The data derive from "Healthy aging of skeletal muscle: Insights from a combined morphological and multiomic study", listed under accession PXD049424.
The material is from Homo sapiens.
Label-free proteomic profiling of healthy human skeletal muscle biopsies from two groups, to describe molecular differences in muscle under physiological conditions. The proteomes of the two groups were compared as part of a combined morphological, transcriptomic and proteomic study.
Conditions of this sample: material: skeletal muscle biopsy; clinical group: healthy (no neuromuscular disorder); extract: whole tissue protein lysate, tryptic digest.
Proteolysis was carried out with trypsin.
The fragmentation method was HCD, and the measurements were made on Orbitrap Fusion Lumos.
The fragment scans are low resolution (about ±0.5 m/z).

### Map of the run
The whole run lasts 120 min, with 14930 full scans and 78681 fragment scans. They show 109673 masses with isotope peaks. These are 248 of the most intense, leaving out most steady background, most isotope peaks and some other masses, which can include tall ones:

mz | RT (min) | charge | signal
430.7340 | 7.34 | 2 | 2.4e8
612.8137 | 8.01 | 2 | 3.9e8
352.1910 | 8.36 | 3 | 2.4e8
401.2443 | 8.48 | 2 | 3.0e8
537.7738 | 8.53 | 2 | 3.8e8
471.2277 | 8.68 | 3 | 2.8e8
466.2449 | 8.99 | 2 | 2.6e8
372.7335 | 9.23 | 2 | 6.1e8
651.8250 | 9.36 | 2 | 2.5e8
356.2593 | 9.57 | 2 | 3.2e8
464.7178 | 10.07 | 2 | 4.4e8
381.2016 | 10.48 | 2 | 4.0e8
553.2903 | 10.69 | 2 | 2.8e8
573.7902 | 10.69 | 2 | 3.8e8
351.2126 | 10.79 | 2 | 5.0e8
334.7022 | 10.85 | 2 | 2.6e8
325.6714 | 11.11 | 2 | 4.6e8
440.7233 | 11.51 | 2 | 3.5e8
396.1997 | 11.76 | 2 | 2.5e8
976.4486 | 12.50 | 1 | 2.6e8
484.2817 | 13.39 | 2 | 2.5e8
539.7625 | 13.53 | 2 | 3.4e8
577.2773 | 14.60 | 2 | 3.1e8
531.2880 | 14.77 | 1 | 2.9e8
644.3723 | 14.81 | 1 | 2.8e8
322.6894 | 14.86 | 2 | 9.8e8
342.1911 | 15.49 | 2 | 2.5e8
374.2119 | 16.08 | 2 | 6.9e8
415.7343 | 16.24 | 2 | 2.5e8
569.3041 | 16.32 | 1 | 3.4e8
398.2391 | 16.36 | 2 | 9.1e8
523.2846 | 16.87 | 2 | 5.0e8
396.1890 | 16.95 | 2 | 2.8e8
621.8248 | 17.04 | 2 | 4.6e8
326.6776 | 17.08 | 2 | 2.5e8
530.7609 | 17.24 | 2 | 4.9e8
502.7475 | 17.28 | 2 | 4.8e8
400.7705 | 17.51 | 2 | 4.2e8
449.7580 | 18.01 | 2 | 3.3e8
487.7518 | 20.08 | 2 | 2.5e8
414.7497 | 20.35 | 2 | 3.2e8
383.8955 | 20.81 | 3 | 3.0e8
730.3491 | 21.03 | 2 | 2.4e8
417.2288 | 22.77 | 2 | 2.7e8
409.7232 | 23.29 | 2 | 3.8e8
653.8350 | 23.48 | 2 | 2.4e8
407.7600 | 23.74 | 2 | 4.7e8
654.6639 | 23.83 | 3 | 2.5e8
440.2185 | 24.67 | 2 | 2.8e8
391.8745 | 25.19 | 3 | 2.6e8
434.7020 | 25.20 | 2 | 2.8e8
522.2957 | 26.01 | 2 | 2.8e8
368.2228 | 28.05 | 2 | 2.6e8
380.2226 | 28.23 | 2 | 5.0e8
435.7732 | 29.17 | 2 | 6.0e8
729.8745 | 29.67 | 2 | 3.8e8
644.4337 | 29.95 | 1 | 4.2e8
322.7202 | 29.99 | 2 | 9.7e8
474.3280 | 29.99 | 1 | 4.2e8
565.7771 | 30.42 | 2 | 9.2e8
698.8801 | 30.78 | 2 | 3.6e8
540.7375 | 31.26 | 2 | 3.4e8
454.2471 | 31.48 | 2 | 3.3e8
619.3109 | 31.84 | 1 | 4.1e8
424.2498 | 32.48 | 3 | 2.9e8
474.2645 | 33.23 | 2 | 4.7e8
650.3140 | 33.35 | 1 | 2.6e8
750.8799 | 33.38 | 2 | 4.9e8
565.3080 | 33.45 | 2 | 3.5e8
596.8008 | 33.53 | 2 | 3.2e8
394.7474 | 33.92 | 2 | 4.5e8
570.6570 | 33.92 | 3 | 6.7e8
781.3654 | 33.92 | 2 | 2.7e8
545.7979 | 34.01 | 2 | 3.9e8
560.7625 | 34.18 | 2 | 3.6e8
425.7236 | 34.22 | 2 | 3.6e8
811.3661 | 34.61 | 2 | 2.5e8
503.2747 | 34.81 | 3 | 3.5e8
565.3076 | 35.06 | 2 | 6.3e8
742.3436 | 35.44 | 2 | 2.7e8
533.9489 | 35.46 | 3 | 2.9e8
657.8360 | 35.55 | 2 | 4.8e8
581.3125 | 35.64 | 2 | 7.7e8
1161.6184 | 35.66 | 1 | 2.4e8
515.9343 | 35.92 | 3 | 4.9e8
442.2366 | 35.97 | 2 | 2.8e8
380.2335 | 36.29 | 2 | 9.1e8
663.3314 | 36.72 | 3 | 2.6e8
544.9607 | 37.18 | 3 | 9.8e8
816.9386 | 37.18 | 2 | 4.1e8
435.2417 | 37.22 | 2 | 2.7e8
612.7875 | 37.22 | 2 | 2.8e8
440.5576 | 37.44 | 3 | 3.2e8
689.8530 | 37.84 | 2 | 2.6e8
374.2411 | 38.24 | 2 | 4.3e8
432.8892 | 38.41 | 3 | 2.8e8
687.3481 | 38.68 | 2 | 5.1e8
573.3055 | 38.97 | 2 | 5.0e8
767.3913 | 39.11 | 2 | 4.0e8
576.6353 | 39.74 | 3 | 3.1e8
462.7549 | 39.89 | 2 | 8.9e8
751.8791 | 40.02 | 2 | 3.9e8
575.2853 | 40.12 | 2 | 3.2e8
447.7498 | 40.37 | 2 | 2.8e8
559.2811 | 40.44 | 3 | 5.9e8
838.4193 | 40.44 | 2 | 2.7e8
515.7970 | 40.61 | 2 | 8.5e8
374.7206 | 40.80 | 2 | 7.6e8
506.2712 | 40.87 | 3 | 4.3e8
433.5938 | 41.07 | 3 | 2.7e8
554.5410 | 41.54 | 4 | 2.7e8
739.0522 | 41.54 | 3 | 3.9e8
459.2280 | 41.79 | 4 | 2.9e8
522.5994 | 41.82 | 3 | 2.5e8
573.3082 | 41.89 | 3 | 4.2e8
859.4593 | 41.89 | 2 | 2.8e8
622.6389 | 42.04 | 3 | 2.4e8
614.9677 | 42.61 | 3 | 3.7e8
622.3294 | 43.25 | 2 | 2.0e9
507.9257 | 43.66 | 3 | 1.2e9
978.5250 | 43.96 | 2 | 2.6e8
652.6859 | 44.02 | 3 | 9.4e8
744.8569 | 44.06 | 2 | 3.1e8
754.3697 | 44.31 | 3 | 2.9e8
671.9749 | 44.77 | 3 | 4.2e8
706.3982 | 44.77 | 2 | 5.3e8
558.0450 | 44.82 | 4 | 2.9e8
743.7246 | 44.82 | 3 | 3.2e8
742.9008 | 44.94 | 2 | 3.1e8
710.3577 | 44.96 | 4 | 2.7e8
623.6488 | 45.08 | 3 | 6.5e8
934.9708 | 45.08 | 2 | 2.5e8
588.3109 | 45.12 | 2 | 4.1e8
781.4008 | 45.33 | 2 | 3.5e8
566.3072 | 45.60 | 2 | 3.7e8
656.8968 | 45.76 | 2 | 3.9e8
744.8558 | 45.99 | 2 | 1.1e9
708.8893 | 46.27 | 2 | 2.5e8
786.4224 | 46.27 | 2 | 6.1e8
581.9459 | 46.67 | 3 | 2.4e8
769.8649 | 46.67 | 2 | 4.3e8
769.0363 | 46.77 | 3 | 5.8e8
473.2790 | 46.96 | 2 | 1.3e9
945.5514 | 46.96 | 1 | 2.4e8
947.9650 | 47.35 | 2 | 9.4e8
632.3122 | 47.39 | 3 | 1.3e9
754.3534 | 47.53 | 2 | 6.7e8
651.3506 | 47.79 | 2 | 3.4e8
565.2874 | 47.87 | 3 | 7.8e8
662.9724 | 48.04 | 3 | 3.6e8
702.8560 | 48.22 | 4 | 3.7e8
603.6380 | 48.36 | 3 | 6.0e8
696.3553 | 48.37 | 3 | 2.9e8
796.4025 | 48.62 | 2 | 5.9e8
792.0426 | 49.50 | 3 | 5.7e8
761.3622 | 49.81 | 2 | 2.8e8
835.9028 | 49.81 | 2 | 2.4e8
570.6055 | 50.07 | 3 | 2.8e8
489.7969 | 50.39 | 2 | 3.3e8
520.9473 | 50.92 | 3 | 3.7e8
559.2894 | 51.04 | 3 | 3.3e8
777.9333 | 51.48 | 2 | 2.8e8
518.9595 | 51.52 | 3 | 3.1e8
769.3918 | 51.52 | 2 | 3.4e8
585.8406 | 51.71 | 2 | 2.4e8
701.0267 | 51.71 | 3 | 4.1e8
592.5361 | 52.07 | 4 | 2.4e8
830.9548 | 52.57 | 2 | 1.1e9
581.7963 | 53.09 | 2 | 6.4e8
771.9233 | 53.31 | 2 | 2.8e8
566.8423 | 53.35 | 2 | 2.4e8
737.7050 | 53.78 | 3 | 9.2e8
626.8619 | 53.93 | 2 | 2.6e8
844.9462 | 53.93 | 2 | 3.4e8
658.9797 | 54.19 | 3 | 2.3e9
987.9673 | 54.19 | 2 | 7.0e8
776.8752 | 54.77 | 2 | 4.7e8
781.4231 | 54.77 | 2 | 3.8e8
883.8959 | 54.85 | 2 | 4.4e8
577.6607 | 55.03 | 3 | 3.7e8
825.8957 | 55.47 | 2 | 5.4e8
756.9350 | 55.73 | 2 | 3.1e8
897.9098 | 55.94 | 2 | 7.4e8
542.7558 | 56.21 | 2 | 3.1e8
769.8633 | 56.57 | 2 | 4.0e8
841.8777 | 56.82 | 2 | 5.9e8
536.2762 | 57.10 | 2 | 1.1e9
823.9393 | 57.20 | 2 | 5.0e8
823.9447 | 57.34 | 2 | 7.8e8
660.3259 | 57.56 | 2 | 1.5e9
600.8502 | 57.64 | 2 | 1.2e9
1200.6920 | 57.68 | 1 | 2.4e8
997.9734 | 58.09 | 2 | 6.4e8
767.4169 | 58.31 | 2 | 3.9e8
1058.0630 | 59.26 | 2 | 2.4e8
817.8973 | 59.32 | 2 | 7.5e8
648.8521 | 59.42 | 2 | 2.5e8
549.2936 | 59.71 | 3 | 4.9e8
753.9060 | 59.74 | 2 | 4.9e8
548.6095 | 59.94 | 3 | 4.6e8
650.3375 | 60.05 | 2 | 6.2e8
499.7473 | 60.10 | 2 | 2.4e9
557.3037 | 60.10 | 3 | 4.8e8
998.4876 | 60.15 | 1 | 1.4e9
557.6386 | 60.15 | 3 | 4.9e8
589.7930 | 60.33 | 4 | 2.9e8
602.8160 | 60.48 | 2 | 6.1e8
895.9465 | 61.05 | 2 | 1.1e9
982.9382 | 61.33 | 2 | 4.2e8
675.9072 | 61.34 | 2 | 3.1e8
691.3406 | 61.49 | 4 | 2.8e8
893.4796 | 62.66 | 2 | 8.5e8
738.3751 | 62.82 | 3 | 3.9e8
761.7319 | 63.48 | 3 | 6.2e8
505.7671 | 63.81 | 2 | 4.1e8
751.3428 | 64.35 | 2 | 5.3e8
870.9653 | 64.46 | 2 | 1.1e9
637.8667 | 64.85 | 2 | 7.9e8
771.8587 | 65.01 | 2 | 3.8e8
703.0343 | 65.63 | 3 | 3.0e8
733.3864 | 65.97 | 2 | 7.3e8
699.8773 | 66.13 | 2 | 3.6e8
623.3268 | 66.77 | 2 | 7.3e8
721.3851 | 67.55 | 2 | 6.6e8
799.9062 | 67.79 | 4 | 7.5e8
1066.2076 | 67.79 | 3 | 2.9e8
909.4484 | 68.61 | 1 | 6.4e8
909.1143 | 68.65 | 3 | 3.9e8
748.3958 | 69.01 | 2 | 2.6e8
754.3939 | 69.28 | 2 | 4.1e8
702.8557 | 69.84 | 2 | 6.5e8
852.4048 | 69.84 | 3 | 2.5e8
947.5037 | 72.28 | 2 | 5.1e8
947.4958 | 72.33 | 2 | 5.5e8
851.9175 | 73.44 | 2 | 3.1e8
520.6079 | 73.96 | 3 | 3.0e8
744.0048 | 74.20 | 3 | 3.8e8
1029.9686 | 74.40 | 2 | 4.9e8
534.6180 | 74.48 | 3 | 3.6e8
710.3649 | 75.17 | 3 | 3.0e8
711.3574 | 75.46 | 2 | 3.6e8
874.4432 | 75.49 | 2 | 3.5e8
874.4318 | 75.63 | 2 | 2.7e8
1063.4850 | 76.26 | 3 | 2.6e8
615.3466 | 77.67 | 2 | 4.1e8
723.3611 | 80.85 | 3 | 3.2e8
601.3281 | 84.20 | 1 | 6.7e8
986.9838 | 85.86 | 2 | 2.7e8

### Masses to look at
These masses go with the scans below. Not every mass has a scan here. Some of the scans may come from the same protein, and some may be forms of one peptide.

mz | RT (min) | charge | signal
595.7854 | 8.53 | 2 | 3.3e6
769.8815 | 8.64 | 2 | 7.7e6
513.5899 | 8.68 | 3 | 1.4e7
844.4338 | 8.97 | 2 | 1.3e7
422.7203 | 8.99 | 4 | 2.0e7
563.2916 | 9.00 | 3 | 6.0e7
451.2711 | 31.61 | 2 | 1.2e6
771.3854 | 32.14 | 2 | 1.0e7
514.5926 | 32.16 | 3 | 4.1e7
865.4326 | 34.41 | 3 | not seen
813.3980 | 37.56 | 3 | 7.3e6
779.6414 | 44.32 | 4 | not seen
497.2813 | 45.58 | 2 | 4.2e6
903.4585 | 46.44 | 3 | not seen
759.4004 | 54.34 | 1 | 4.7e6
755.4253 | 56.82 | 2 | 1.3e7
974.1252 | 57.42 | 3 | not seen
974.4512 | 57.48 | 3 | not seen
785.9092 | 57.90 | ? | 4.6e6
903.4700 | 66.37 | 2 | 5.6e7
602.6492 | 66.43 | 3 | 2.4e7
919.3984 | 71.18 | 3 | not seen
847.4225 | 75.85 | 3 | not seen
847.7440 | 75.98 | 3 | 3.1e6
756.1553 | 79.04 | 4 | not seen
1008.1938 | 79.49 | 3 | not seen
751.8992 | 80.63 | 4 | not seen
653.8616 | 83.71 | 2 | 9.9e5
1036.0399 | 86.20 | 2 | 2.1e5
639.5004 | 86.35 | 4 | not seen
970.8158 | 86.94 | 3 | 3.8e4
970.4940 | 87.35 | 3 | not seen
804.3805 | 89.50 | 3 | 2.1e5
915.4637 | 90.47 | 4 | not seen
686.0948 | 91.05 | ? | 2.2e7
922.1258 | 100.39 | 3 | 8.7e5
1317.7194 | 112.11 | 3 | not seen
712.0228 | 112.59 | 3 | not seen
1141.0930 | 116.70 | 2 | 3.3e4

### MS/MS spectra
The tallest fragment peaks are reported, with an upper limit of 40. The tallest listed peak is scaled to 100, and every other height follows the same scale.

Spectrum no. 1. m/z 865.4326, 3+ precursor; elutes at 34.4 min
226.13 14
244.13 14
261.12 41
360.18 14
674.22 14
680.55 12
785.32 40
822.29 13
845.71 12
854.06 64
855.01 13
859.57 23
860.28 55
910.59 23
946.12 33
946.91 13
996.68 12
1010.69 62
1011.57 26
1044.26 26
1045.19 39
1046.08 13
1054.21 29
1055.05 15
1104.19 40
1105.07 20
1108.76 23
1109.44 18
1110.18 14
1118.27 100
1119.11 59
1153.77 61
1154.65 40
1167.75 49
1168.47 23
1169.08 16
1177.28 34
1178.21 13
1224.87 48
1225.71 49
Proposed peptides:
1. RIQHELEEAEERADIAESQVNK (0.90)
Source protein: Myosin-1 (MYH1, P12882)
What each peak is:
244.13,y2-NH3
261.12,y2
360.18,y3
680.55,y12^2
854.06,b14^2
859.57,prec-H2O^3
910.59,b15^2
946.12,b16^2
1010.69,b17^2
1045.19,b18-H2O^2
1054.21,b18^2
1109.44,b19-H2O^2 or b19-NH3^2
1118.27,b19^2
1167.75,b20^2
1224.87,b21^2

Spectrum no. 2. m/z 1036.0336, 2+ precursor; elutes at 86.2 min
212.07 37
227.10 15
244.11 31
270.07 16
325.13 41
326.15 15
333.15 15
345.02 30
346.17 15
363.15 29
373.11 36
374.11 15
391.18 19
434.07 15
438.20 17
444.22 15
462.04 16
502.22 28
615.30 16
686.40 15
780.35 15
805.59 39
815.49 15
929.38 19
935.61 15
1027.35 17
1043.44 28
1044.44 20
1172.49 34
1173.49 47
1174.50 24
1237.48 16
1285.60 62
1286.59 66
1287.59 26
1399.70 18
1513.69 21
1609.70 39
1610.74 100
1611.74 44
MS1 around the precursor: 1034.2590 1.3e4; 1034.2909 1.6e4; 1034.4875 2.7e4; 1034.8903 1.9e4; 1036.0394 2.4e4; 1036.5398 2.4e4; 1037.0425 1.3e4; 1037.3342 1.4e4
Proposed peptides:
1. EGGFAPNILENNEALELLK (0.99)
Source protein: Beta-enolase (ENO3, P13929)
What each peak is:
244.11,b3
363.15,a4
373.11,y3
391.18,b4
434.07,a5
444.22,b5-H2O
462.04,b5
502.22,y4
615.30,y5
686.40,y6
805.59,y14^2
815.49,y7
929.38,y8
1043.44,y9
1044.44,y9 isotope
1172.49,y10
1285.60,y11
1609.70,y14

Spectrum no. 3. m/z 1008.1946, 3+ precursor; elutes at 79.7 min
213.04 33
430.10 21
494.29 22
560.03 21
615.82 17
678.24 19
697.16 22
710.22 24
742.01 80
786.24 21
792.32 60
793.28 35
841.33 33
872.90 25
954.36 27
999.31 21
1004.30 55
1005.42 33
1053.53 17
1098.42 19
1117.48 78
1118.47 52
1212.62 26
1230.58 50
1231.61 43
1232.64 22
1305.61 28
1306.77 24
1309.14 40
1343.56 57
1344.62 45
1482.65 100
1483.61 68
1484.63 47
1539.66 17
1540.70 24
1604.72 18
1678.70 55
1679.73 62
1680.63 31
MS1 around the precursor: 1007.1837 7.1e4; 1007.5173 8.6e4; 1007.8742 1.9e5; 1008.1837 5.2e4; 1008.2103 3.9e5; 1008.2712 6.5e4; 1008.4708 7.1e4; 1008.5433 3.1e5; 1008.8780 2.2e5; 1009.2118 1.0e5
Proposed peptides:
1. HIADLAGNPDLILPVPAFN[+0.9840]VINGGSHAGNK (0.60)
2. HIADLAGN[+0.9840]PDLILPVPAFNVINGGSHAGNK (0.10)
3. HIADLAGNPDLILPVPAFNVINGGSHAGNK via the M+1 peak (0.10)
Source protein: Beta-enolase (ENO3, P13929), if the peptide is right
What each peak is for the first candidate:
615.82,b12^2
678.24,b7
710.22,y8-NH3
742.01,y15^2
792.32,b8
793.28,b8 isotope
841.33,y9
954.36,y10
1004.30,b10
1005.42,b10 isotope
1053.53,y11
1117.48,b11
1118.47,b11 isotope
1212.62,b12-H2O
1230.58,b12
1231.61,b12 isotope
1343.56,b13
1344.62,b13 isotope
1539.66,b15
1679.73,y17
1680.63,y17 isotope

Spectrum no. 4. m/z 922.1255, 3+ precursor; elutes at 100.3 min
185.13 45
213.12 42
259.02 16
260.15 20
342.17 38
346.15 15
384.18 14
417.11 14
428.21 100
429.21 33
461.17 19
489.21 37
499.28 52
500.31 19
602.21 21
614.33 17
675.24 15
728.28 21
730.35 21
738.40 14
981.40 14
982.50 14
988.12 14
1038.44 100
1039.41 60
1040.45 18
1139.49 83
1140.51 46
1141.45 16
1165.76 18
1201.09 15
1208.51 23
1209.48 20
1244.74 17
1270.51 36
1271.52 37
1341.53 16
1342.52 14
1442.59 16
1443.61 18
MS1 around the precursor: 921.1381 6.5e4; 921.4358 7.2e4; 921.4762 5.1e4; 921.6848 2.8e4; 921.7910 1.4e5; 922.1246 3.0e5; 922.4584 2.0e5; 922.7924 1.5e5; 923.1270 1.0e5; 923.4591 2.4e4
Proposed peptides: unknown

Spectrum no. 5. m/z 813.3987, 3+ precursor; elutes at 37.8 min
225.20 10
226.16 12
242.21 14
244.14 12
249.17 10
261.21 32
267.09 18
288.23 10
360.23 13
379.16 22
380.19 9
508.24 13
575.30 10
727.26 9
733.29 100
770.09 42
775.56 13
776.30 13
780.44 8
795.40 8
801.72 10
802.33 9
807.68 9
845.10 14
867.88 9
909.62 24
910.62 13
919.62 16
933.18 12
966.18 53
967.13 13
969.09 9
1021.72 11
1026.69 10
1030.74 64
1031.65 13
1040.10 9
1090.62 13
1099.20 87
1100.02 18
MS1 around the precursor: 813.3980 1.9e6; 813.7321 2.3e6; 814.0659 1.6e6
Proposed peptides:
1. LQHELEEAEERADIAESQVNK (0.50)
2. IQHELEEAEERADIAESQVNK (0.50)
Leucine and isoleucine cannot be told apart here.
Source protein: Myosin-1 (MYH1, P12882) (or a close relative)
What each peak is for the first candidate:
225.20,b2-NH3
242.21,b2
244.14,y2-NH3
261.21,y2
288.23,y5^2
360.23,y3
379.16,b3
508.24,b4
575.30,y5
733.29,y19^3 or b6-NH3
775.56,y7
780.44,y14^2
807.68,prec-H2O^3
845.10,y15^2
867.88,b15^2
909.62,y16^2
966.18,y17^2
1030.74,y18^2
1040.10,b18^2
1099.20,y19^2

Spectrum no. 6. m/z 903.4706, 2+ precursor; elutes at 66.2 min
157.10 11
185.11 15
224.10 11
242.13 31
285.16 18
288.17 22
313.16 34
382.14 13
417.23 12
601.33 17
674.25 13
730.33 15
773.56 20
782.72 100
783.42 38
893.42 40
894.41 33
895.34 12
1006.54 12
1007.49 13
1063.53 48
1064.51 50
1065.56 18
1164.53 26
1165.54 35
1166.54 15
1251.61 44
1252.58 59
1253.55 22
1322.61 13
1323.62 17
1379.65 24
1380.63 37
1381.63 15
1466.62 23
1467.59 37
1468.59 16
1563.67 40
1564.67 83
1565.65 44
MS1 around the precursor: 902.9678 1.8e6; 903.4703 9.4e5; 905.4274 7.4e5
Proposed peptides:
1. AAVPSGASTGIYEALELR via the M+1 peak (0.60)
Source protein: Beta-enolase (ENO3, P13929) (or a close relative), if the peptide is right
What each peak is:
157.10,y1-H2O
224.10,b3-H2O
242.13,b3
288.17,y2
417.23,y3
601.33,y5
730.33,y6
773.56,y15-H2O^2
782.72,y15^2
893.42,y7
1006.54,y8
1063.53,y9
1164.53,y10
1251.61,y11
1322.61,y12
1379.65,y13
1466.62,y14
1563.67,y15

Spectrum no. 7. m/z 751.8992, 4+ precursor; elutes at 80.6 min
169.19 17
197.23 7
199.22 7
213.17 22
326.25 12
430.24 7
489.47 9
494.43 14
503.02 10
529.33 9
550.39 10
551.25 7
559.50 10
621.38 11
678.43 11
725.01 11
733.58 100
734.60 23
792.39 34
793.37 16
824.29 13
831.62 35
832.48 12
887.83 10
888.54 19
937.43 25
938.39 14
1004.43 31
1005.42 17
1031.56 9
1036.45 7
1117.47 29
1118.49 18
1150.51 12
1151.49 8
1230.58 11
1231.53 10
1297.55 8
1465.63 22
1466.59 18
Proposed peptides:
1. HIADLAGNPDLILPVPAFNVINGGSHAGN[-17.0265]K (0.35)
2. HIADLAGNPDLILPVPAFNVIN[-17.0265]GGSHAGNK (0.35)
The site of the modification is ambiguous.
Source protein: Beta-enolase (ENO3, P13929), if the peptide is right
What each peak is for the first candidate:
489.47,y15^3
503.02,b10^2
550.39,b5 or b11-H2O^2
559.50,b11^2
621.38,b6
678.43,b7
733.58,y15^2
792.39,b8
793.37,b8 isotope
824.29,y9
831.62,y17^2
887.83,y18^2
937.43,y10
938.39,y10 isotope
1004.43,b10
1005.42,b10 isotope
1036.45,y11
1117.47,b11
1118.49,b11 isotope
1150.51,y12
1151.49,y12 isotope
1230.58,b12
1231.53,b12 isotope
1297.55,y13
1465.63,y15
1466.59,y15 isotope

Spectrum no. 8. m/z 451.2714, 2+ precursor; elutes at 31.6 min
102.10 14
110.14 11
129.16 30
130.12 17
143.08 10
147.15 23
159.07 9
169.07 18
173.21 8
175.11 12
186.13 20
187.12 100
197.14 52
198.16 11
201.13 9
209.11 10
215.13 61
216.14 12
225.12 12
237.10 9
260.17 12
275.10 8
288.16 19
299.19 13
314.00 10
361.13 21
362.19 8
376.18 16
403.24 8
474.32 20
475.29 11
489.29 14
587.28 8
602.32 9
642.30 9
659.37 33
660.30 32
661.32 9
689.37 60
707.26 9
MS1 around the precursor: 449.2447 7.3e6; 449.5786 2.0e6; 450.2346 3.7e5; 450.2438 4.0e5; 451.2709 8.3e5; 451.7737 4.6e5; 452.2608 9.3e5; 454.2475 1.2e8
Proposed peptides:
1. EIGQITLK (0.99)
Source protein: SH3 and cysteine-rich domain-containing protein 3 (STAC3, Q96MF2)
What each peak is:
102.10,a1
129.16,y1-H2O
147.15,y1
215.13,a2
225.12,b2-H2O
260.17,y2
361.13,y3
474.32,y4
602.32,y5
642.30,b6
659.37,y6

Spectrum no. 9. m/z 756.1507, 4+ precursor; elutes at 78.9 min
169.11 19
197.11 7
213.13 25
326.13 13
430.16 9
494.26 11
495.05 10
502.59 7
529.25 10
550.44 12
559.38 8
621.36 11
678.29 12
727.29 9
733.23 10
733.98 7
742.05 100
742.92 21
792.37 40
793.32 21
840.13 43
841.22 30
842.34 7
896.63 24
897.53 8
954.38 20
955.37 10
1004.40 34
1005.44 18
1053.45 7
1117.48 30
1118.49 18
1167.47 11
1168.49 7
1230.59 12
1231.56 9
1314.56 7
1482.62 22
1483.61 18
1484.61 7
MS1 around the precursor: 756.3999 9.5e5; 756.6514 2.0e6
Proposed peptides:
1. HIADLAGNPDLILPVPAFNVINGGSHAGNK (0.99)
Source protein: Beta-enolase (ENO3, P13929)
What each peak is:
502.59,b10^2
559.38,b11^2
621.36,b6
678.29,b7
727.29,y8
742.05,y15^2
792.37,b8
793.32,b8 isotope
840.13,y17^2
896.63,y18^2
954.38,y10
955.37,y10 isotope
1004.40,b10
1005.44,b10 isotope
1053.45,y11
1117.48,b11
1118.49,b11 isotope
1167.47,y12
1168.49,y12 isotope
1230.59,b12
1231.56,b12 isotope
1314.56,y13
1482.62,y15
1483.61,y15 isotope

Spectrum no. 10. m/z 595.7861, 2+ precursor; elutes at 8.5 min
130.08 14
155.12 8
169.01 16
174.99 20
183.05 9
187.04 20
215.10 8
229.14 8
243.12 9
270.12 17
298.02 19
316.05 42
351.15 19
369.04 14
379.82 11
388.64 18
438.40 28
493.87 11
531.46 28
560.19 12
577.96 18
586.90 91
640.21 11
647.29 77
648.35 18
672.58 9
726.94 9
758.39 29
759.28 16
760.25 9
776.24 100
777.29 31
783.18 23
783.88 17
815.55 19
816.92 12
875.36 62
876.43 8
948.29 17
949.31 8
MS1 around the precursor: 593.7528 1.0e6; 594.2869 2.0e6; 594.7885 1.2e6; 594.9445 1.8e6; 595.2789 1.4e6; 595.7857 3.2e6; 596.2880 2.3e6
Proposed peptides:
1. EGEVESEQKR (0.99)
Source protein: Myosin-1 (MYH1, P12882) (or a close relative)
What each peak is:
169.01,b2-H2O
174.99,y1
187.04,b2
298.02,b3-H2O
316.05,b3
379.82,y6-H2O^2
388.64,y6^2
438.40,y7^2
493.87,y8-H2O^2
531.46,y9^2
560.19,y4
586.90,prec-H2O^2
647.29,y5
648.35,y5 isotope
760.25,b7
776.24,y6
777.29,y6 isotope
875.36,y7
876.43,y7 isotope

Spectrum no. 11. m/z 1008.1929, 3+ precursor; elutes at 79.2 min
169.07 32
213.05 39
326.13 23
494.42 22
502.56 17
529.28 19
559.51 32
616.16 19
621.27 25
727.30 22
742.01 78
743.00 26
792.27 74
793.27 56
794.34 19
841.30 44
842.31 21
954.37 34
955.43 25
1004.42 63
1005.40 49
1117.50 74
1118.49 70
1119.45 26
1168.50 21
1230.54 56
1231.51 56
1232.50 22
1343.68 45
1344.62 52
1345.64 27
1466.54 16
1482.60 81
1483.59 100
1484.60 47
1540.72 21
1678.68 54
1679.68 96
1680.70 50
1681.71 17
Relative to scan 9, this peptide measures about 0.98 Da heavier. The peaks in common include scan 9's b8, b10, b10^2, b11, b11^2, b12, y8 and y15^2.
Proposed peptides:
1. HIADLAGNPDLILPVPAFNVIN[+0.9840]GGSHAGNK (0.70)
2. HIADLAGNPDLILPVPAFN[+0.9840]VINGGSHAGNK (0.10)
The site of the modification is ambiguous.
Source protein: Beta-enolase (ENO3, P13929)
What each peak is for the first candidate:
502.56,b10^2
559.51,b11^2
616.16,b12^2
621.27,b6
727.30,y8
742.01,y15^2
792.27,b8
842.31,y9
1004.42,b10
1005.40,b10 isotope
1117.50,b11
1168.50,y12
1230.54,b12
1343.68,b13
1466.54,y15-NH3
1483.59,y15
1484.60,y15 isotope
1679.68,y17
1680.70,y17 isotope

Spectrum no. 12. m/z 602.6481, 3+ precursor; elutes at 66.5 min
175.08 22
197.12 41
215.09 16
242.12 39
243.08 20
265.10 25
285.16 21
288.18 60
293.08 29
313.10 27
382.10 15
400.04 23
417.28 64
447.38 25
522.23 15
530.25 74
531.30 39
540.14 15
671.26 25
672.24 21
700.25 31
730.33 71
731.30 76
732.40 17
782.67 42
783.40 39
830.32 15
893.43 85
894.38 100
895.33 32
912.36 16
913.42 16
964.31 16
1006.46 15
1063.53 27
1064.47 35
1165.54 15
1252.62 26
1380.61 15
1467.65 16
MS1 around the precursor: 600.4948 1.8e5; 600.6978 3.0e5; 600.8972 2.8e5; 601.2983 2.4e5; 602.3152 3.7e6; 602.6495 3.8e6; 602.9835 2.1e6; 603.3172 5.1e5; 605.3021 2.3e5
Proposed peptides: no reliable match

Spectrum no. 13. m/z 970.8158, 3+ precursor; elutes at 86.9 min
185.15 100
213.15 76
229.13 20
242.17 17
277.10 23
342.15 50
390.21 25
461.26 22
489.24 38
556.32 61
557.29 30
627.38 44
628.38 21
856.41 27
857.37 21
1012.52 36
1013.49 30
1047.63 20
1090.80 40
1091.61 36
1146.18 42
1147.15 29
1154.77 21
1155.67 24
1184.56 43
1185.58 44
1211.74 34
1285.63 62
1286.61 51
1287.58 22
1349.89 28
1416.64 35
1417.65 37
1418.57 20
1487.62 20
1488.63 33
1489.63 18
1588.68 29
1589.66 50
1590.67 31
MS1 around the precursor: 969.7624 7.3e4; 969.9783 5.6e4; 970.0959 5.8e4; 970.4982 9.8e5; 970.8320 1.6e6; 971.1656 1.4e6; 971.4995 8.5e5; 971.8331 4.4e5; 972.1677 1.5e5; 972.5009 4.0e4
Proposed peptides:
1. IVEFLQSFDEITAMTGDGVN[+0.9840]DAPALKK (0.60)
2. IVEFLQ[+0.9840]SFDEITAMTGDGVNDAPALKK (0.05)
The site of the modification is ambiguous.
Source protein: Sarcoplasmic/endoplasmic reticulum calcium ATPase 2 (ATP2A2, P16615), if the peptide is right
What each peak is for the first candidate:
185.15,a2
213.15,b2
342.15,b3
461.26,a4
489.24,b4
556.32,y5
557.29,y5 isotope
627.38,y6
628.38,y6 isotope
1013.49,y10
1047.63,y20^2
1090.80,y21^2
1146.18,y22-H2O^2
1154.77,y22^2
1185.58,y12
1211.74,y23^2
1349.89,y25^2
1417.65,y14
1418.57,y14 isotope
1488.63,y15
1489.63,y15 isotope
1589.66,y16
1590.67,y16 isotope

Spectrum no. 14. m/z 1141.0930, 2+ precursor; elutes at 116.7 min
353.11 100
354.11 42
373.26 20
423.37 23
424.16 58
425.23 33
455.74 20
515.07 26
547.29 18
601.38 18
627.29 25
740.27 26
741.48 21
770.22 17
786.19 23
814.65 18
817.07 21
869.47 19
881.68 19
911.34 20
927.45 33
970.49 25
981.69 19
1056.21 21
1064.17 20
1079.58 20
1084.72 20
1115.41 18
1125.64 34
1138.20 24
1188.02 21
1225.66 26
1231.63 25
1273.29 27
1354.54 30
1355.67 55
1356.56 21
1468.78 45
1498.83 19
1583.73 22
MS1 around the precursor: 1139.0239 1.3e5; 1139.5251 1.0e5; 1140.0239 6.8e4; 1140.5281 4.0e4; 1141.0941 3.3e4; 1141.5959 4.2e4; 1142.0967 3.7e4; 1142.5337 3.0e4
Proposed peptides: none found

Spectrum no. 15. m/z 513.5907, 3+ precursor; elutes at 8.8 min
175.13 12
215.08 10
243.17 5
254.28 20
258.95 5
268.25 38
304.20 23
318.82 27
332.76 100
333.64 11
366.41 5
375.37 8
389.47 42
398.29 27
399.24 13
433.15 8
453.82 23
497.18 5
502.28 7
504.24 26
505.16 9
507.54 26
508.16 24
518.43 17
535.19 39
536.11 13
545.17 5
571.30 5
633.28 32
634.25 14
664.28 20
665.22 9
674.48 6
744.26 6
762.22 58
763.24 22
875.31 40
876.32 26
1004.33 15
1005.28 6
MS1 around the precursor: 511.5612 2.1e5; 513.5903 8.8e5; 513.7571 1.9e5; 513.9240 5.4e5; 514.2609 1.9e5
Proposed peptides:
1. RIQHELEEAEER (0.99)
Source protein: Myosin-1 (MYH1, P12882)
What each peak is:
175.13,y1
268.25,b4^2
304.20,y2
332.76,b5^2
389.47,b6^2
398.29,b3
433.15,y3
453.82,b7^2
504.24,y4
505.16,y4 isotope
507.54,prec-H2O^3
518.43,b8^2
535.19,b4
536.11,b4 isotope
571.30,y9^2
633.28,y5
634.25,y5 isotope
664.28,b5
665.22,b5 isotope
744.26,y6-H2O
762.22,y6
763.24,y6 isotope
875.31,y7
876.32,y7 isotope
1004.33,y8
1005.28,y8 isotope

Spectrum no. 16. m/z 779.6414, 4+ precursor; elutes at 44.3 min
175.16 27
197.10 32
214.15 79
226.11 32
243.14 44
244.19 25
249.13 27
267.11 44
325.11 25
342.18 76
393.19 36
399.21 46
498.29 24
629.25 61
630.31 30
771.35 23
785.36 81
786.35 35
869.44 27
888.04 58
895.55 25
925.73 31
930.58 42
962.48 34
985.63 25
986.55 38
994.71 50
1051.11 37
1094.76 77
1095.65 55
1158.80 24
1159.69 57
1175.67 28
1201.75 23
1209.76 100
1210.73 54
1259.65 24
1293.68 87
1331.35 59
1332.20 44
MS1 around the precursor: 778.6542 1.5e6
Proposed peptides:
1. VNQIGSVTESIQACKLAQSNGW[+15.9949]GVMVSHR (0.80)
2. VNQIGSVTESIQACKLAQSNGWGVM[+15.9949]VSHR (0.15)
The site of the modification is ambiguous.
Source protein: Beta-enolase (ENO3, P13929)
What each peak is for the first candidate:
175.16,y1
197.10,b2-NH3
214.15,b2
325.11,b3-NH3
342.18,b3
393.19,y7^2
399.21,y3
498.29,y4
629.25,y5
630.31,y5 isotope
785.36,y7
786.35,y7 isotope
888.04,y25^3
925.73,y26^3
930.58,y17^2
985.63,y18-H2O^2
994.71,y18^2
1051.11,y19^2
1094.76,y20^2
1158.80,y21^2 or y10
1209.76,y22^2
1331.35,y25^2

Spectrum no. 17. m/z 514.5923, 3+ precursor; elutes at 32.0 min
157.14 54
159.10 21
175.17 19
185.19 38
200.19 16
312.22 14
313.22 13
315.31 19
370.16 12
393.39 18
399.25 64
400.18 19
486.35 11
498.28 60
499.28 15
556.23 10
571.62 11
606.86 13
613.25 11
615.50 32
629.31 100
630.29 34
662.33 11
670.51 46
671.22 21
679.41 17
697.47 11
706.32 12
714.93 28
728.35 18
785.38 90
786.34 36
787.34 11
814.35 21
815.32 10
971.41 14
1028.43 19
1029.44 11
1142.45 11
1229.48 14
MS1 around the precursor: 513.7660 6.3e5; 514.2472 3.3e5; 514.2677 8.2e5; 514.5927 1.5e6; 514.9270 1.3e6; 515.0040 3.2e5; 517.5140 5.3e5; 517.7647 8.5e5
Proposed peptides:
1. LAQSNGWGVMVSHR (0.99)
Source protein: Beta-enolase (ENO3, P13929)
What each peak is:
157.14,a2
159.10,imm. W
175.17,y1
185.19,b2
200.19,y3^2
312.22,y2
315.31,y5^2
370.16,b7-H2O^2
393.39,y7^2
399.25,y3
486.35,y8^2
498.28,y4
499.28,y4 isotope
571.62,y10^2
615.50,y11^2
629.31,y5
630.29,y5 isotope
670.51,y12-H2O^2
679.41,y12^2
706.32,y13-NH3^2 or y13-H2O^2
714.93,y13^2
728.35,y6
785.38,y7
786.34,y7 isotope
814.35,b8
815.32,b8 isotope
971.41,y8
1028.43,y9
1029.44,y9 isotope
1142.45,y10
1229.48,y11

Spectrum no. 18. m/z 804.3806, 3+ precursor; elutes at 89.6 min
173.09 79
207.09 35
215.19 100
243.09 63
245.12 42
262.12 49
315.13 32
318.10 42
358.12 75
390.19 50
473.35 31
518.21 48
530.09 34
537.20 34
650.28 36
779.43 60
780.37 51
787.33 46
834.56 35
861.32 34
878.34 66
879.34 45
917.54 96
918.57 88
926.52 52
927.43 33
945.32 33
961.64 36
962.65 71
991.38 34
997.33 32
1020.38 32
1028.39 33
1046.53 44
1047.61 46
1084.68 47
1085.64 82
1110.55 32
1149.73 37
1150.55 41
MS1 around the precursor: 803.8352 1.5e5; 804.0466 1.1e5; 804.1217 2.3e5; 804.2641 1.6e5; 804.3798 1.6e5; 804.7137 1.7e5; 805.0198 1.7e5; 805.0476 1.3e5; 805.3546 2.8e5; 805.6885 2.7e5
Proposed peptides:
1. IMLQATGETITEDDIEELM[+15.9949]KD (0.75)
Source protein: Troponin C, slow skeletal and cardiac muscles (TNNC1, P63316), if the peptide is right
What each peak is:
245.12,b2
262.12,y2
358.12,b3
530.09,b10^2
945.32,b9 or b17^2
1149.73,y20^2

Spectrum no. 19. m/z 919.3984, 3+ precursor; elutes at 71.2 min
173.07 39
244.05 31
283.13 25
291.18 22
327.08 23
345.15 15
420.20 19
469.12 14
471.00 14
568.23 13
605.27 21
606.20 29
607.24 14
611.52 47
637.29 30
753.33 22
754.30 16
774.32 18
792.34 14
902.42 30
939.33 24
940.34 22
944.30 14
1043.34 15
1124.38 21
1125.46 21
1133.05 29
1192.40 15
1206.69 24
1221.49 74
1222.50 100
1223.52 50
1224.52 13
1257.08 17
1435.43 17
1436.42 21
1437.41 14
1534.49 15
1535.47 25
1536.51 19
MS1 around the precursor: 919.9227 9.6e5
Proposed peptides:
1. DGATFSC[+57.0215]EVSHDEVPGQWFWEGSK via the M+1 peak (0.75)
2. DGATFSC[+57.0215]EVSHDEVPGQ[+0.9840]WFWEGSK (0.10)
The 1 Da shift has two readings: isotope or deamidation.
Source protein: Isoform 7 of Obscurin (OBSCN, Q5VST9-7)
What each peak is for the first candidate:
173.07,b2
244.05,b3
291.18,y3
327.08,b4-H2O
345.15,b4
420.20,y4
568.23,y14^3
606.20,y5
607.24,y5 isotope
611.52,y10^2
753.33,y6
774.32,y13-NH3^2 or y13-H2O^2
939.33,y7 or a9
944.30,y16^2
1124.38,y9
1221.49,y10
1435.43,b13
1534.49,b14

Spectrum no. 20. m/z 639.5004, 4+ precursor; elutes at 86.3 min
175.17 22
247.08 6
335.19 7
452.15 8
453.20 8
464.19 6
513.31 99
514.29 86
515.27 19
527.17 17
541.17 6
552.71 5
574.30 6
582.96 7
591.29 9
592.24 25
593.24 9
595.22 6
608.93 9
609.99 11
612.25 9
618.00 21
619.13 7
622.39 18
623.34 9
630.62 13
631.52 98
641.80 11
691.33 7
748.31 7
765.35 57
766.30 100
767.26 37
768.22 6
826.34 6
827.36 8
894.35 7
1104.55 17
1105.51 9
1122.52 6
Proposed peptides: no reliable match

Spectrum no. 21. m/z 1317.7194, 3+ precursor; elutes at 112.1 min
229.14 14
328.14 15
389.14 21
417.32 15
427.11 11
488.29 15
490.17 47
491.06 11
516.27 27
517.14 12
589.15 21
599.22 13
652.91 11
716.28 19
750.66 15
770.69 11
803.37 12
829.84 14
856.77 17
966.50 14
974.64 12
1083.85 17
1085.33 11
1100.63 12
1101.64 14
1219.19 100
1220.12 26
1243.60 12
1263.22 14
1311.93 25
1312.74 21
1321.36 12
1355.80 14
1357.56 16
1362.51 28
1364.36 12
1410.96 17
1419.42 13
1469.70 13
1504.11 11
Proposed peptides:
1. VEVAPGYVVTVLTWPGTNPTLSSILLN[+0.9840]SHTDVVPVFK (0.65)
2. VEVAPGYVVTVLTWPGTN[+0.9840]PTLSSILLNSHTDVVPVFK (0.10)
The site of the modification is ambiguous.
Source protein: Aminoacylase-1 (ACY1, Q03154), if the peptide is right
What each peak is for the first candidate:
229.14,b2
328.14,b3
490.17,y4
491.06,y4 isotope
589.15,y5
716.28,b7
803.37,y7
1219.19,y23^2
1243.60,y11
1362.51,y25^2
1419.42,y26^2
1469.70,y13

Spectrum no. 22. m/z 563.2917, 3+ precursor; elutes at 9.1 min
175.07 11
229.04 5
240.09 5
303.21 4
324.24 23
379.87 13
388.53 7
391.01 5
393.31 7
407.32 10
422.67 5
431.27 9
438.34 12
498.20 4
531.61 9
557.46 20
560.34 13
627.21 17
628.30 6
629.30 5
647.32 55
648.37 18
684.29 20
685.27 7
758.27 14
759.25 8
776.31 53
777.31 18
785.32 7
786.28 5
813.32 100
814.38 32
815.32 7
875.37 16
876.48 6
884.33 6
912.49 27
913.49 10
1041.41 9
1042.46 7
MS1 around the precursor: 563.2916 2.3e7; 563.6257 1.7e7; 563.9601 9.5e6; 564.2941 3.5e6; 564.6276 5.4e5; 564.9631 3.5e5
Compared with scan 10, the neutral mass is about 497.30 Da heavier. Recurring here: that scan's y1, y4, y5, y6, y6^2, y7, y7^2 and y9^2. Moved by the same mass: that scan's b2 to 684.29 (b6 here), b3 to 813.32 (b7 here).
Proposed peptides:
1. VRELEGEVESEQKR (0.99)
Source protein: Myosin-1 (MYH1, P12882) (or a close relative)
What each peak is:
175.07,y1
303.21,y2
324.24,y5^2
388.53,y6^2
407.32,b7^2
431.27,y3
438.34,y7^2
498.20,b4
531.61,y9^2
557.46,prec-H2O^3
560.34,y4
627.21,b5
628.30,b5 isotope
647.32,y5
648.37,y5 isotope
684.29,b6
685.27,b6 isotope
758.27,y6-H2O
776.31,y6
777.31,y6 isotope
813.32,b7
814.38,b7 isotope
875.37,y7
876.48,y7 isotope
912.49,b8
913.49,b8 isotope
1041.41,b9
1042.46,b9 isotope

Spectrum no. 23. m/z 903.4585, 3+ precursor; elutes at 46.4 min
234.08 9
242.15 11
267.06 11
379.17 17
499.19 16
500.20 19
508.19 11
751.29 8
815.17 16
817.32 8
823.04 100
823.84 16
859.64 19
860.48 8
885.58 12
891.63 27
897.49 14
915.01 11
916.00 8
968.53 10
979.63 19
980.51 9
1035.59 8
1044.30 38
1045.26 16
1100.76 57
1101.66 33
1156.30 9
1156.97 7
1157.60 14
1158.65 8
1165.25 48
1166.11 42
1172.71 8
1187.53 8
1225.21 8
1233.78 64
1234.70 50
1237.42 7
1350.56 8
Proposed peptides:
1. LQHELEEAEERADIAESQVNKLR via the M+1 peak (0.90)
Source protein: Myosin-1 (MYH1, P12882) (or a close relative)
What each peak is:
242.15,b2
379.17,b3
508.19,b4
815.17,y14^2
823.04,y21^3
915.01,y16^2
979.63,y17^2
1044.30,y18^2
1100.76,y19^2
1156.97,y20-NH3^2
1157.60,y10
1158.65,y10 isotope
1165.25,y20^2
1233.78,y21^2

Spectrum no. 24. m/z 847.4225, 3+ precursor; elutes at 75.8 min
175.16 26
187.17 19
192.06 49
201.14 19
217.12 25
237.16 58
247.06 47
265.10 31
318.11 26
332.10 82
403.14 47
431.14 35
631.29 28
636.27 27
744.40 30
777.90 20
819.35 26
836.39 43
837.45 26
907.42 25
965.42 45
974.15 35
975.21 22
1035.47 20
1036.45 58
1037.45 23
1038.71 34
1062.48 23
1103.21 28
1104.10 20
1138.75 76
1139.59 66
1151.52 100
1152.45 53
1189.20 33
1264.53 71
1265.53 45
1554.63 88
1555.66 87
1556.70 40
Proposed peptides:
1. YTAEEALAHPFFQQYLVEEVR (0.99)
Source protein: Phosphorylase b kinase gamma catalytic chain, skeletal muscle/heart isoform (PHKG1, Q16816)
What each peak is:
175.16,y1
237.16,a2
247.06,b2-H2O
265.10,b2
318.11,b3-H2O
403.14,y3
631.29,y5
744.40,y6
777.90,y12^2
907.42,y7
974.15,y16^2
1035.47,y8
1038.71,y17^2
1103.21,y18^2
1138.75,y19^2
1189.20,y20^2
1554.63,y12
1555.66,y12 isotope

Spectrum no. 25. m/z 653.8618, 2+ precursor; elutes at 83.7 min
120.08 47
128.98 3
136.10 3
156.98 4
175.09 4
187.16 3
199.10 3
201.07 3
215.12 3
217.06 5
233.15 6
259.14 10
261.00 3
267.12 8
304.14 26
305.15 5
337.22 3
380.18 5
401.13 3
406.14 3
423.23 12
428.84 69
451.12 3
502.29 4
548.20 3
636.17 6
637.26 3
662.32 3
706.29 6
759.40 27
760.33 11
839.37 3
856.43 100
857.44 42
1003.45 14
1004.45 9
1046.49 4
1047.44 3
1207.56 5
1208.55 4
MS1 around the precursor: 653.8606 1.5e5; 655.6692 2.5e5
Proposed peptides:
1. VGFFPPNFIIR (0.90)
Source protein: SH3 and cysteine-rich domain-containing protein 3 (STAC3, Q96MF2)
What each peak is:
120.08,imm. F
128.98,a2
175.09,y1
304.14,b3
380.18,y6^2
401.13,y3
423.23,a4
428.84,y7^2
451.12,b4
502.29,y8^2
662.32,y5
759.40,y6
760.33,y6 isotope
839.37,y7-NH3
856.43,y7
857.44,y7 isotope
1003.45,y8
1004.45,y8 isotope
1207.56,y10
1208.55,y10 isotope

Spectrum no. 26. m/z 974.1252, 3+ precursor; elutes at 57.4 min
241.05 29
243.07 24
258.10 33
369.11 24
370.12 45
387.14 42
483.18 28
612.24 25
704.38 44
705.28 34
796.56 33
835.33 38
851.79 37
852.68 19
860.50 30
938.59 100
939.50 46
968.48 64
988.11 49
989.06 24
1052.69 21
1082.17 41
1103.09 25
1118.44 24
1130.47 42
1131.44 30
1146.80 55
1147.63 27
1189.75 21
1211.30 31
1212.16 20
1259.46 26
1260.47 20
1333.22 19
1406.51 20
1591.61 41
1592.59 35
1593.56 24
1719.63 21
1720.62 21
Proposed peptides:
1. QEELESTEVGVQGGAFEGTHMGPFVER (0.90)
Source protein: EH domain-containing protein 2 (EHD2, Q9NZN4)
What each peak is:
241.05,b2-NH3
258.10,b2
369.11,b3-H2O
370.12,b3-NH3
387.14,b3
483.18,b4-NH3
612.24,b5-NH3
704.38,y6
796.56,y15^2
835.33,y7
860.50,y16^2
938.59,y18^2
968.48,prec-H2O^3
988.11,y19^2
1052.69,y20^2
1103.09,y21^2
1130.47,y10
1131.44,y10 isotope
1146.80,y22^2
1211.30,y23^2
1259.46,y11 or b24^2
1406.51,y12
1591.61,y15
1592.59,y15 isotope
1719.63,y16
1720.62,y16 isotope

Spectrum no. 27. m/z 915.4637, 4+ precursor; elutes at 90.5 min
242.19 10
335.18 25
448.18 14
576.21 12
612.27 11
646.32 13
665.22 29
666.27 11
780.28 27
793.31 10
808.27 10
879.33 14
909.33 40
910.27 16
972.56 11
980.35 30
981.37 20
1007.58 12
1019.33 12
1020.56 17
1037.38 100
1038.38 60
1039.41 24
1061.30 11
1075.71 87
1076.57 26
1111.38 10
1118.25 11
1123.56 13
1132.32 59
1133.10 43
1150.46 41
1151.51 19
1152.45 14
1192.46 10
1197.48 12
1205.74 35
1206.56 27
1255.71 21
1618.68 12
Proposed peptides:
1. AAVEQLTEEQKNEFKAAFDIFVLGAEDGC[+57.0215]ISTK (0.90)
Source protein: Troponin C, slow skeletal and cardiac muscles (TNNC1, P63316)
What each peak is:
242.19,b3
335.18,y3
448.18,y4
576.21,y11^2
612.27,b6
665.22,y6
666.27,y6 isotope
780.28,y7
909.33,y8
910.27,y8 isotope
980.35,y9
981.37,y9 isotope
1019.33,y10-H2O
1037.38,y10
1038.38,y10 isotope
1075.71,b19^2
1132.32,b20^2
1150.46,y11
1151.51,y11 isotope
1205.74,b21^2

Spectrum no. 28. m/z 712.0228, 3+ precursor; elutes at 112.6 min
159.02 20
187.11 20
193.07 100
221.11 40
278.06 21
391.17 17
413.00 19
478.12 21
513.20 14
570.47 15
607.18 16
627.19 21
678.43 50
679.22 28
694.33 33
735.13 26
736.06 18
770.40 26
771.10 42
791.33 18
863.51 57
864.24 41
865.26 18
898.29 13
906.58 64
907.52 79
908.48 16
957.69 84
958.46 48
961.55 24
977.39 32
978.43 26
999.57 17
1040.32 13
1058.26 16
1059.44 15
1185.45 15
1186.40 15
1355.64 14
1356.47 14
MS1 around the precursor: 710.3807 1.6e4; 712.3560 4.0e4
Proposed peptides:
1. GYTSWAIGLSVADLAESIMK with a sodium ion in place of a proton (+21.982 Da) (unlocalised) (0.90)
Source protein: L-lactate dehydrogenase A chain (LDHA, P00338)
What each peak is:
159.02,imm. W
193.07,a2
221.11,b2
278.06,y2
391.17,y3
478.12,y4
607.18,y5
678.43,y13^2 or y6
735.13,y14^2
770.40,y15^2
791.33,y7
863.51,y16^2
906.58,y17^2
957.69,y18^2
999.57,y9
1185.45,y11
1355.64,y13
1356.47,y13 isotope

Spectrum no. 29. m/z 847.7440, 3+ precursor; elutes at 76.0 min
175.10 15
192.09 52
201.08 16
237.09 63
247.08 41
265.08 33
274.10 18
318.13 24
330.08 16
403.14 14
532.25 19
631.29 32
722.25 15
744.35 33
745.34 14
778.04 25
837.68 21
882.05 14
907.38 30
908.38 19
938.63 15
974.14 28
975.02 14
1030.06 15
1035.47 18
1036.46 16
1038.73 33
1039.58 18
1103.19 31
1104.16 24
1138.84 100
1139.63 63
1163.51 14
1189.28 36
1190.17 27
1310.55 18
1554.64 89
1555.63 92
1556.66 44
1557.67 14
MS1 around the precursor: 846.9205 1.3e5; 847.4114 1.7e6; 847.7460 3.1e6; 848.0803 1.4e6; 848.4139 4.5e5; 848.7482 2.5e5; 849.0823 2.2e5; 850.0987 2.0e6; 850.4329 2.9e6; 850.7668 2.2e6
Proposed peptides:
1. YTAEEALAHPFFQQYLVEEVR via the M+1 peak (0.70)
Source protein: Phosphorylase b kinase gamma catalytic chain, skeletal muscle/heart isoform (PHKG1, Q16816), if the peptide is right
What each peak is:
175.10,y1
237.09,a2
247.08,b2-H2O
265.08,b2
274.10,y2
318.13,b3-H2O
403.14,y3
532.25,y4
631.29,y5
744.35,y6
745.34,y6 isotope
778.04,y12^2
882.05,y14^2
907.38,y7
908.38,y7 isotope
938.63,y15^2
974.14,y16^2
1035.47,y8
1038.73,y17^2
1103.19,y18^2
1138.84,y19^2
1163.51,y9
1189.28,y20^2
1310.55,y10
1554.64,y12
1555.63,y12 isotope

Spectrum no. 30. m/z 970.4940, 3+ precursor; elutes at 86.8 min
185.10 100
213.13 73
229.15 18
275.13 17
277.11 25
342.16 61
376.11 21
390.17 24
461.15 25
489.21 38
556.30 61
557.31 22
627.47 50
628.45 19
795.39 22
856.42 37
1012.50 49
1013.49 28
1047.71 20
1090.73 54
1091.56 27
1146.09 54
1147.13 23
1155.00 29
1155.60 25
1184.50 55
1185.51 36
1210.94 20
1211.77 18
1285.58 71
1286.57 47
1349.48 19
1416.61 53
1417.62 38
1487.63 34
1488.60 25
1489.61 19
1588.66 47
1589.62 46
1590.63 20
Proposed peptides:
1. IVEFLQSFDEITAMTGDGVNDAPALKK (0.99)
Source protein: Sarcoplasmic/endoplasmic reticulum calcium ATPase 2 (ATP2A2, P16615)
What each peak is:
185.10,a2
213.13,b2
275.13,y2
342.16,b3
461.15,a4
489.21,b4
556.30,y5
557.31,y5 isotope
627.47,y6
628.45,y6 isotope
795.39,y16^2
856.42,y8
1012.50,y10
1013.49,y10 isotope
1090.73,y21^2
1155.00,y22^2
1184.50,y12
1185.51,y12 isotope
1210.94,y23^2
1285.58,y13
1286.57,y13 isotope
1349.48,y25^2
1416.61,y14
1417.62,y14 isotope
1487.63,y15
1488.60,y15 isotope
1588.66,y16
1589.62,y16 isotope

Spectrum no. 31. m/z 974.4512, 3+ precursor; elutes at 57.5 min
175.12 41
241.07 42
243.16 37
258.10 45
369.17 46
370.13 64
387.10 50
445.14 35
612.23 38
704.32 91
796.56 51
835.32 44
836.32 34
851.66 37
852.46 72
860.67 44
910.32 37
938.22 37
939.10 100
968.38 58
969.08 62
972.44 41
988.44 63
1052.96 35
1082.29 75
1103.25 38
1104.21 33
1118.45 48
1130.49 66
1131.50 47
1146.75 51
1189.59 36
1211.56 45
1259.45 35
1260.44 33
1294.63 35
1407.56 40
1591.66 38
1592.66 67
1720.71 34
Against scan 26, this peptide measures about 0.98 Da heavier. Recurring here: that scan's y15, y15^2, y16^2, y19^2, y20^2, y21^2, y22^2 and y23^2.
Proposed peptides:
1. QEELESTEVGVQ[+0.9840]GGAFEGTHMGPFVER (0.60)
Source protein: EH domain-containing protein 2 (EHD2, Q9NZN4), if the peptide is right
What each peak is:
175.12,y1
241.07,b2-NH3
258.10,b2
370.13,b3-NH3
387.10,b3
612.23,b5-NH3
704.32,y6
796.56,y15^2
835.32,y7
860.67,y16^2
910.32,y17^2
939.10,y18^2
968.38,prec-H2O^3
972.44,y8
988.44,y19^2
1052.96,y20^2
1103.25,y21^2
1130.49,y10
1131.50,y10 isotope
1146.75,y22^2
1211.56,y23^2
1259.45,y11
1260.44,y11 isotope
1591.66,y15
1720.71,y16

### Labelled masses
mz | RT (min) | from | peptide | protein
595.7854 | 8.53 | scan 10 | EGEVESEQKR | MYH1 (or a close relative)
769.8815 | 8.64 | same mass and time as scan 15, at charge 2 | RIQHELEEAEER | MYH1
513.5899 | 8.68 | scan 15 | RIQHELEEAEER | MYH1
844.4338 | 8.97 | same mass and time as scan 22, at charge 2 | VRELEGEVESEQKR | MYH1 (or a close relative)
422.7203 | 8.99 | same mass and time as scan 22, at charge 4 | VRELEGEVESEQKR | MYH1 (or a close relative)
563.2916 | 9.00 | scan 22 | VRELEGEVESEQKR | MYH1 (or a close relative)
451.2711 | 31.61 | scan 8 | EIGQITLK | STAC3
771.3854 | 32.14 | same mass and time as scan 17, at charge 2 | LAQSNGWGVMVSHR | ENO3
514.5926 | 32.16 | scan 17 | LAQSNGWGVMVSHR | ENO3
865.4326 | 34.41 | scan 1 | RIQHELEEAEERADIAESQVNK | MYH1
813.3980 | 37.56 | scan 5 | LQHELEEAEERADIAESQVNK (I or L uncertain) | MYH1 (or a close relative)
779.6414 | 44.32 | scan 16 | VNQIGSVTESIQACKLAQSNGW[+15.9949]GVMVSHR (site uncertain) | ENO3
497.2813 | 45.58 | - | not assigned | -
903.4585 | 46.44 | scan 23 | LQHELEEAEERADIAESQVNKLR via the M+1 peak | MYH1 (or a close relative)
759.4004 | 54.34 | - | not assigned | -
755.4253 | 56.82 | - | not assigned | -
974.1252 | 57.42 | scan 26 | QEELESTEVGVQGGAFEGTHMGPFVER | EHD2
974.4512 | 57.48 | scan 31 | QEELESTEVGVQ[+0.9840]GGAFEGTHMGPFVER (uncertain) | EHD2, if the peptide is right
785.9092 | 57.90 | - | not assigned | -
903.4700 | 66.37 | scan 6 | AAVPSGASTGIYEALELR via the M+1 peak (uncertain) | ENO3 (or a close relative), if the peptide is right
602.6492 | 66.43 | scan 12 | not assigned | -
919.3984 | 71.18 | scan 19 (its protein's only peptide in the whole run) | DGATFSC[+57.0215]EVSHDEVPGQWFWEGSK via the M+1 peak (uncertain) | OBSCN (rests on one peptide)
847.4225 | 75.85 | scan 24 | YTAEEALAHPFFQQYLVEEVR | PHKG1
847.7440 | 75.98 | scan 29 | YTAEEALAHPFFQQYLVEEVR via the M+1 peak (uncertain) | PHKG1, if the peptide is right
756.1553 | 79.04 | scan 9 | HIADLAGNPDLILPVPAFNVINGGSHAGNK | ENO3
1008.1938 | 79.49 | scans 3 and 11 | HIADLAGNPDLILPVPAFNVIN[+0.9840]GGSHAGNK (site uncertain) | ENO3
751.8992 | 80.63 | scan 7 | HIADLAGNPDLILPVPAFNVINGGSHAGN[-17.0265]K (only a guess) | ENO3, if the peptide is right
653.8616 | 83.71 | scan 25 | VGFFPPNFIIR | STAC3
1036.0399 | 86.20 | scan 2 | EGGFAPNILENNEALELLK | ENO3
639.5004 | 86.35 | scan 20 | not assigned | -
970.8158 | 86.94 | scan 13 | IVEFLQSFDEITAMTGDGVN[+0.9840]DAPALKK (uncertain) | ATP2A2, if the peptide is right
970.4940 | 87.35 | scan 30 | IVEFLQSFDEITAMTGDGVNDAPALKK | ATP2A2
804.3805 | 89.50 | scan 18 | IMLQATGETITEDDIEELM[+15.9949]KD (uncertain) | TNNC1, if the peptide is right
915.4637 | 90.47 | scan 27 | AAVEQLTEEQKNEFKAAFDIFVLGAEDGC[+57.0215]ISTK | TNNC1
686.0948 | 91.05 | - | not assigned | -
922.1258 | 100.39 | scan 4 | not assigned | -
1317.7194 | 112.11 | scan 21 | VEVAPGYVVTVLTWPGTNPTLSSILLN[+0.9840]SHTDVVPVFK (uncertain) | ACY1, if the peptide is right
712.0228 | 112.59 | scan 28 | GYTSWAIGLSVADLAESIMK plus a sodium ion in place of a proton (+21.982 Da), site not determined | LDHA
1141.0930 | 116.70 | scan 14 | not assigned | -

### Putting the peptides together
- Scans 1, 5, 10, 15, 22 and 23: 6 peptides of Myosin-1 (MYH1, P12882). These scans cover residues 1823-1836 and 1902-1925 of its 1939 residues. 4 of the peptides could also come from a close relative.
- Scans 2, 9, 11, 16 and 17: 4 peptides of Beta-enolase (ENO3, P13929). These scans cover residues 133-162, 210-228 and 344-372 of its 434 residues. Scans 3, 6 and 7 may belong here too.
- Scans 8 and 25: 2 peptides of SH3 and cysteine-rich domain-containing protein 3 (STAC3, Q96MF2). These scans cover residues 293-303 and 322-329 of its 364 residues.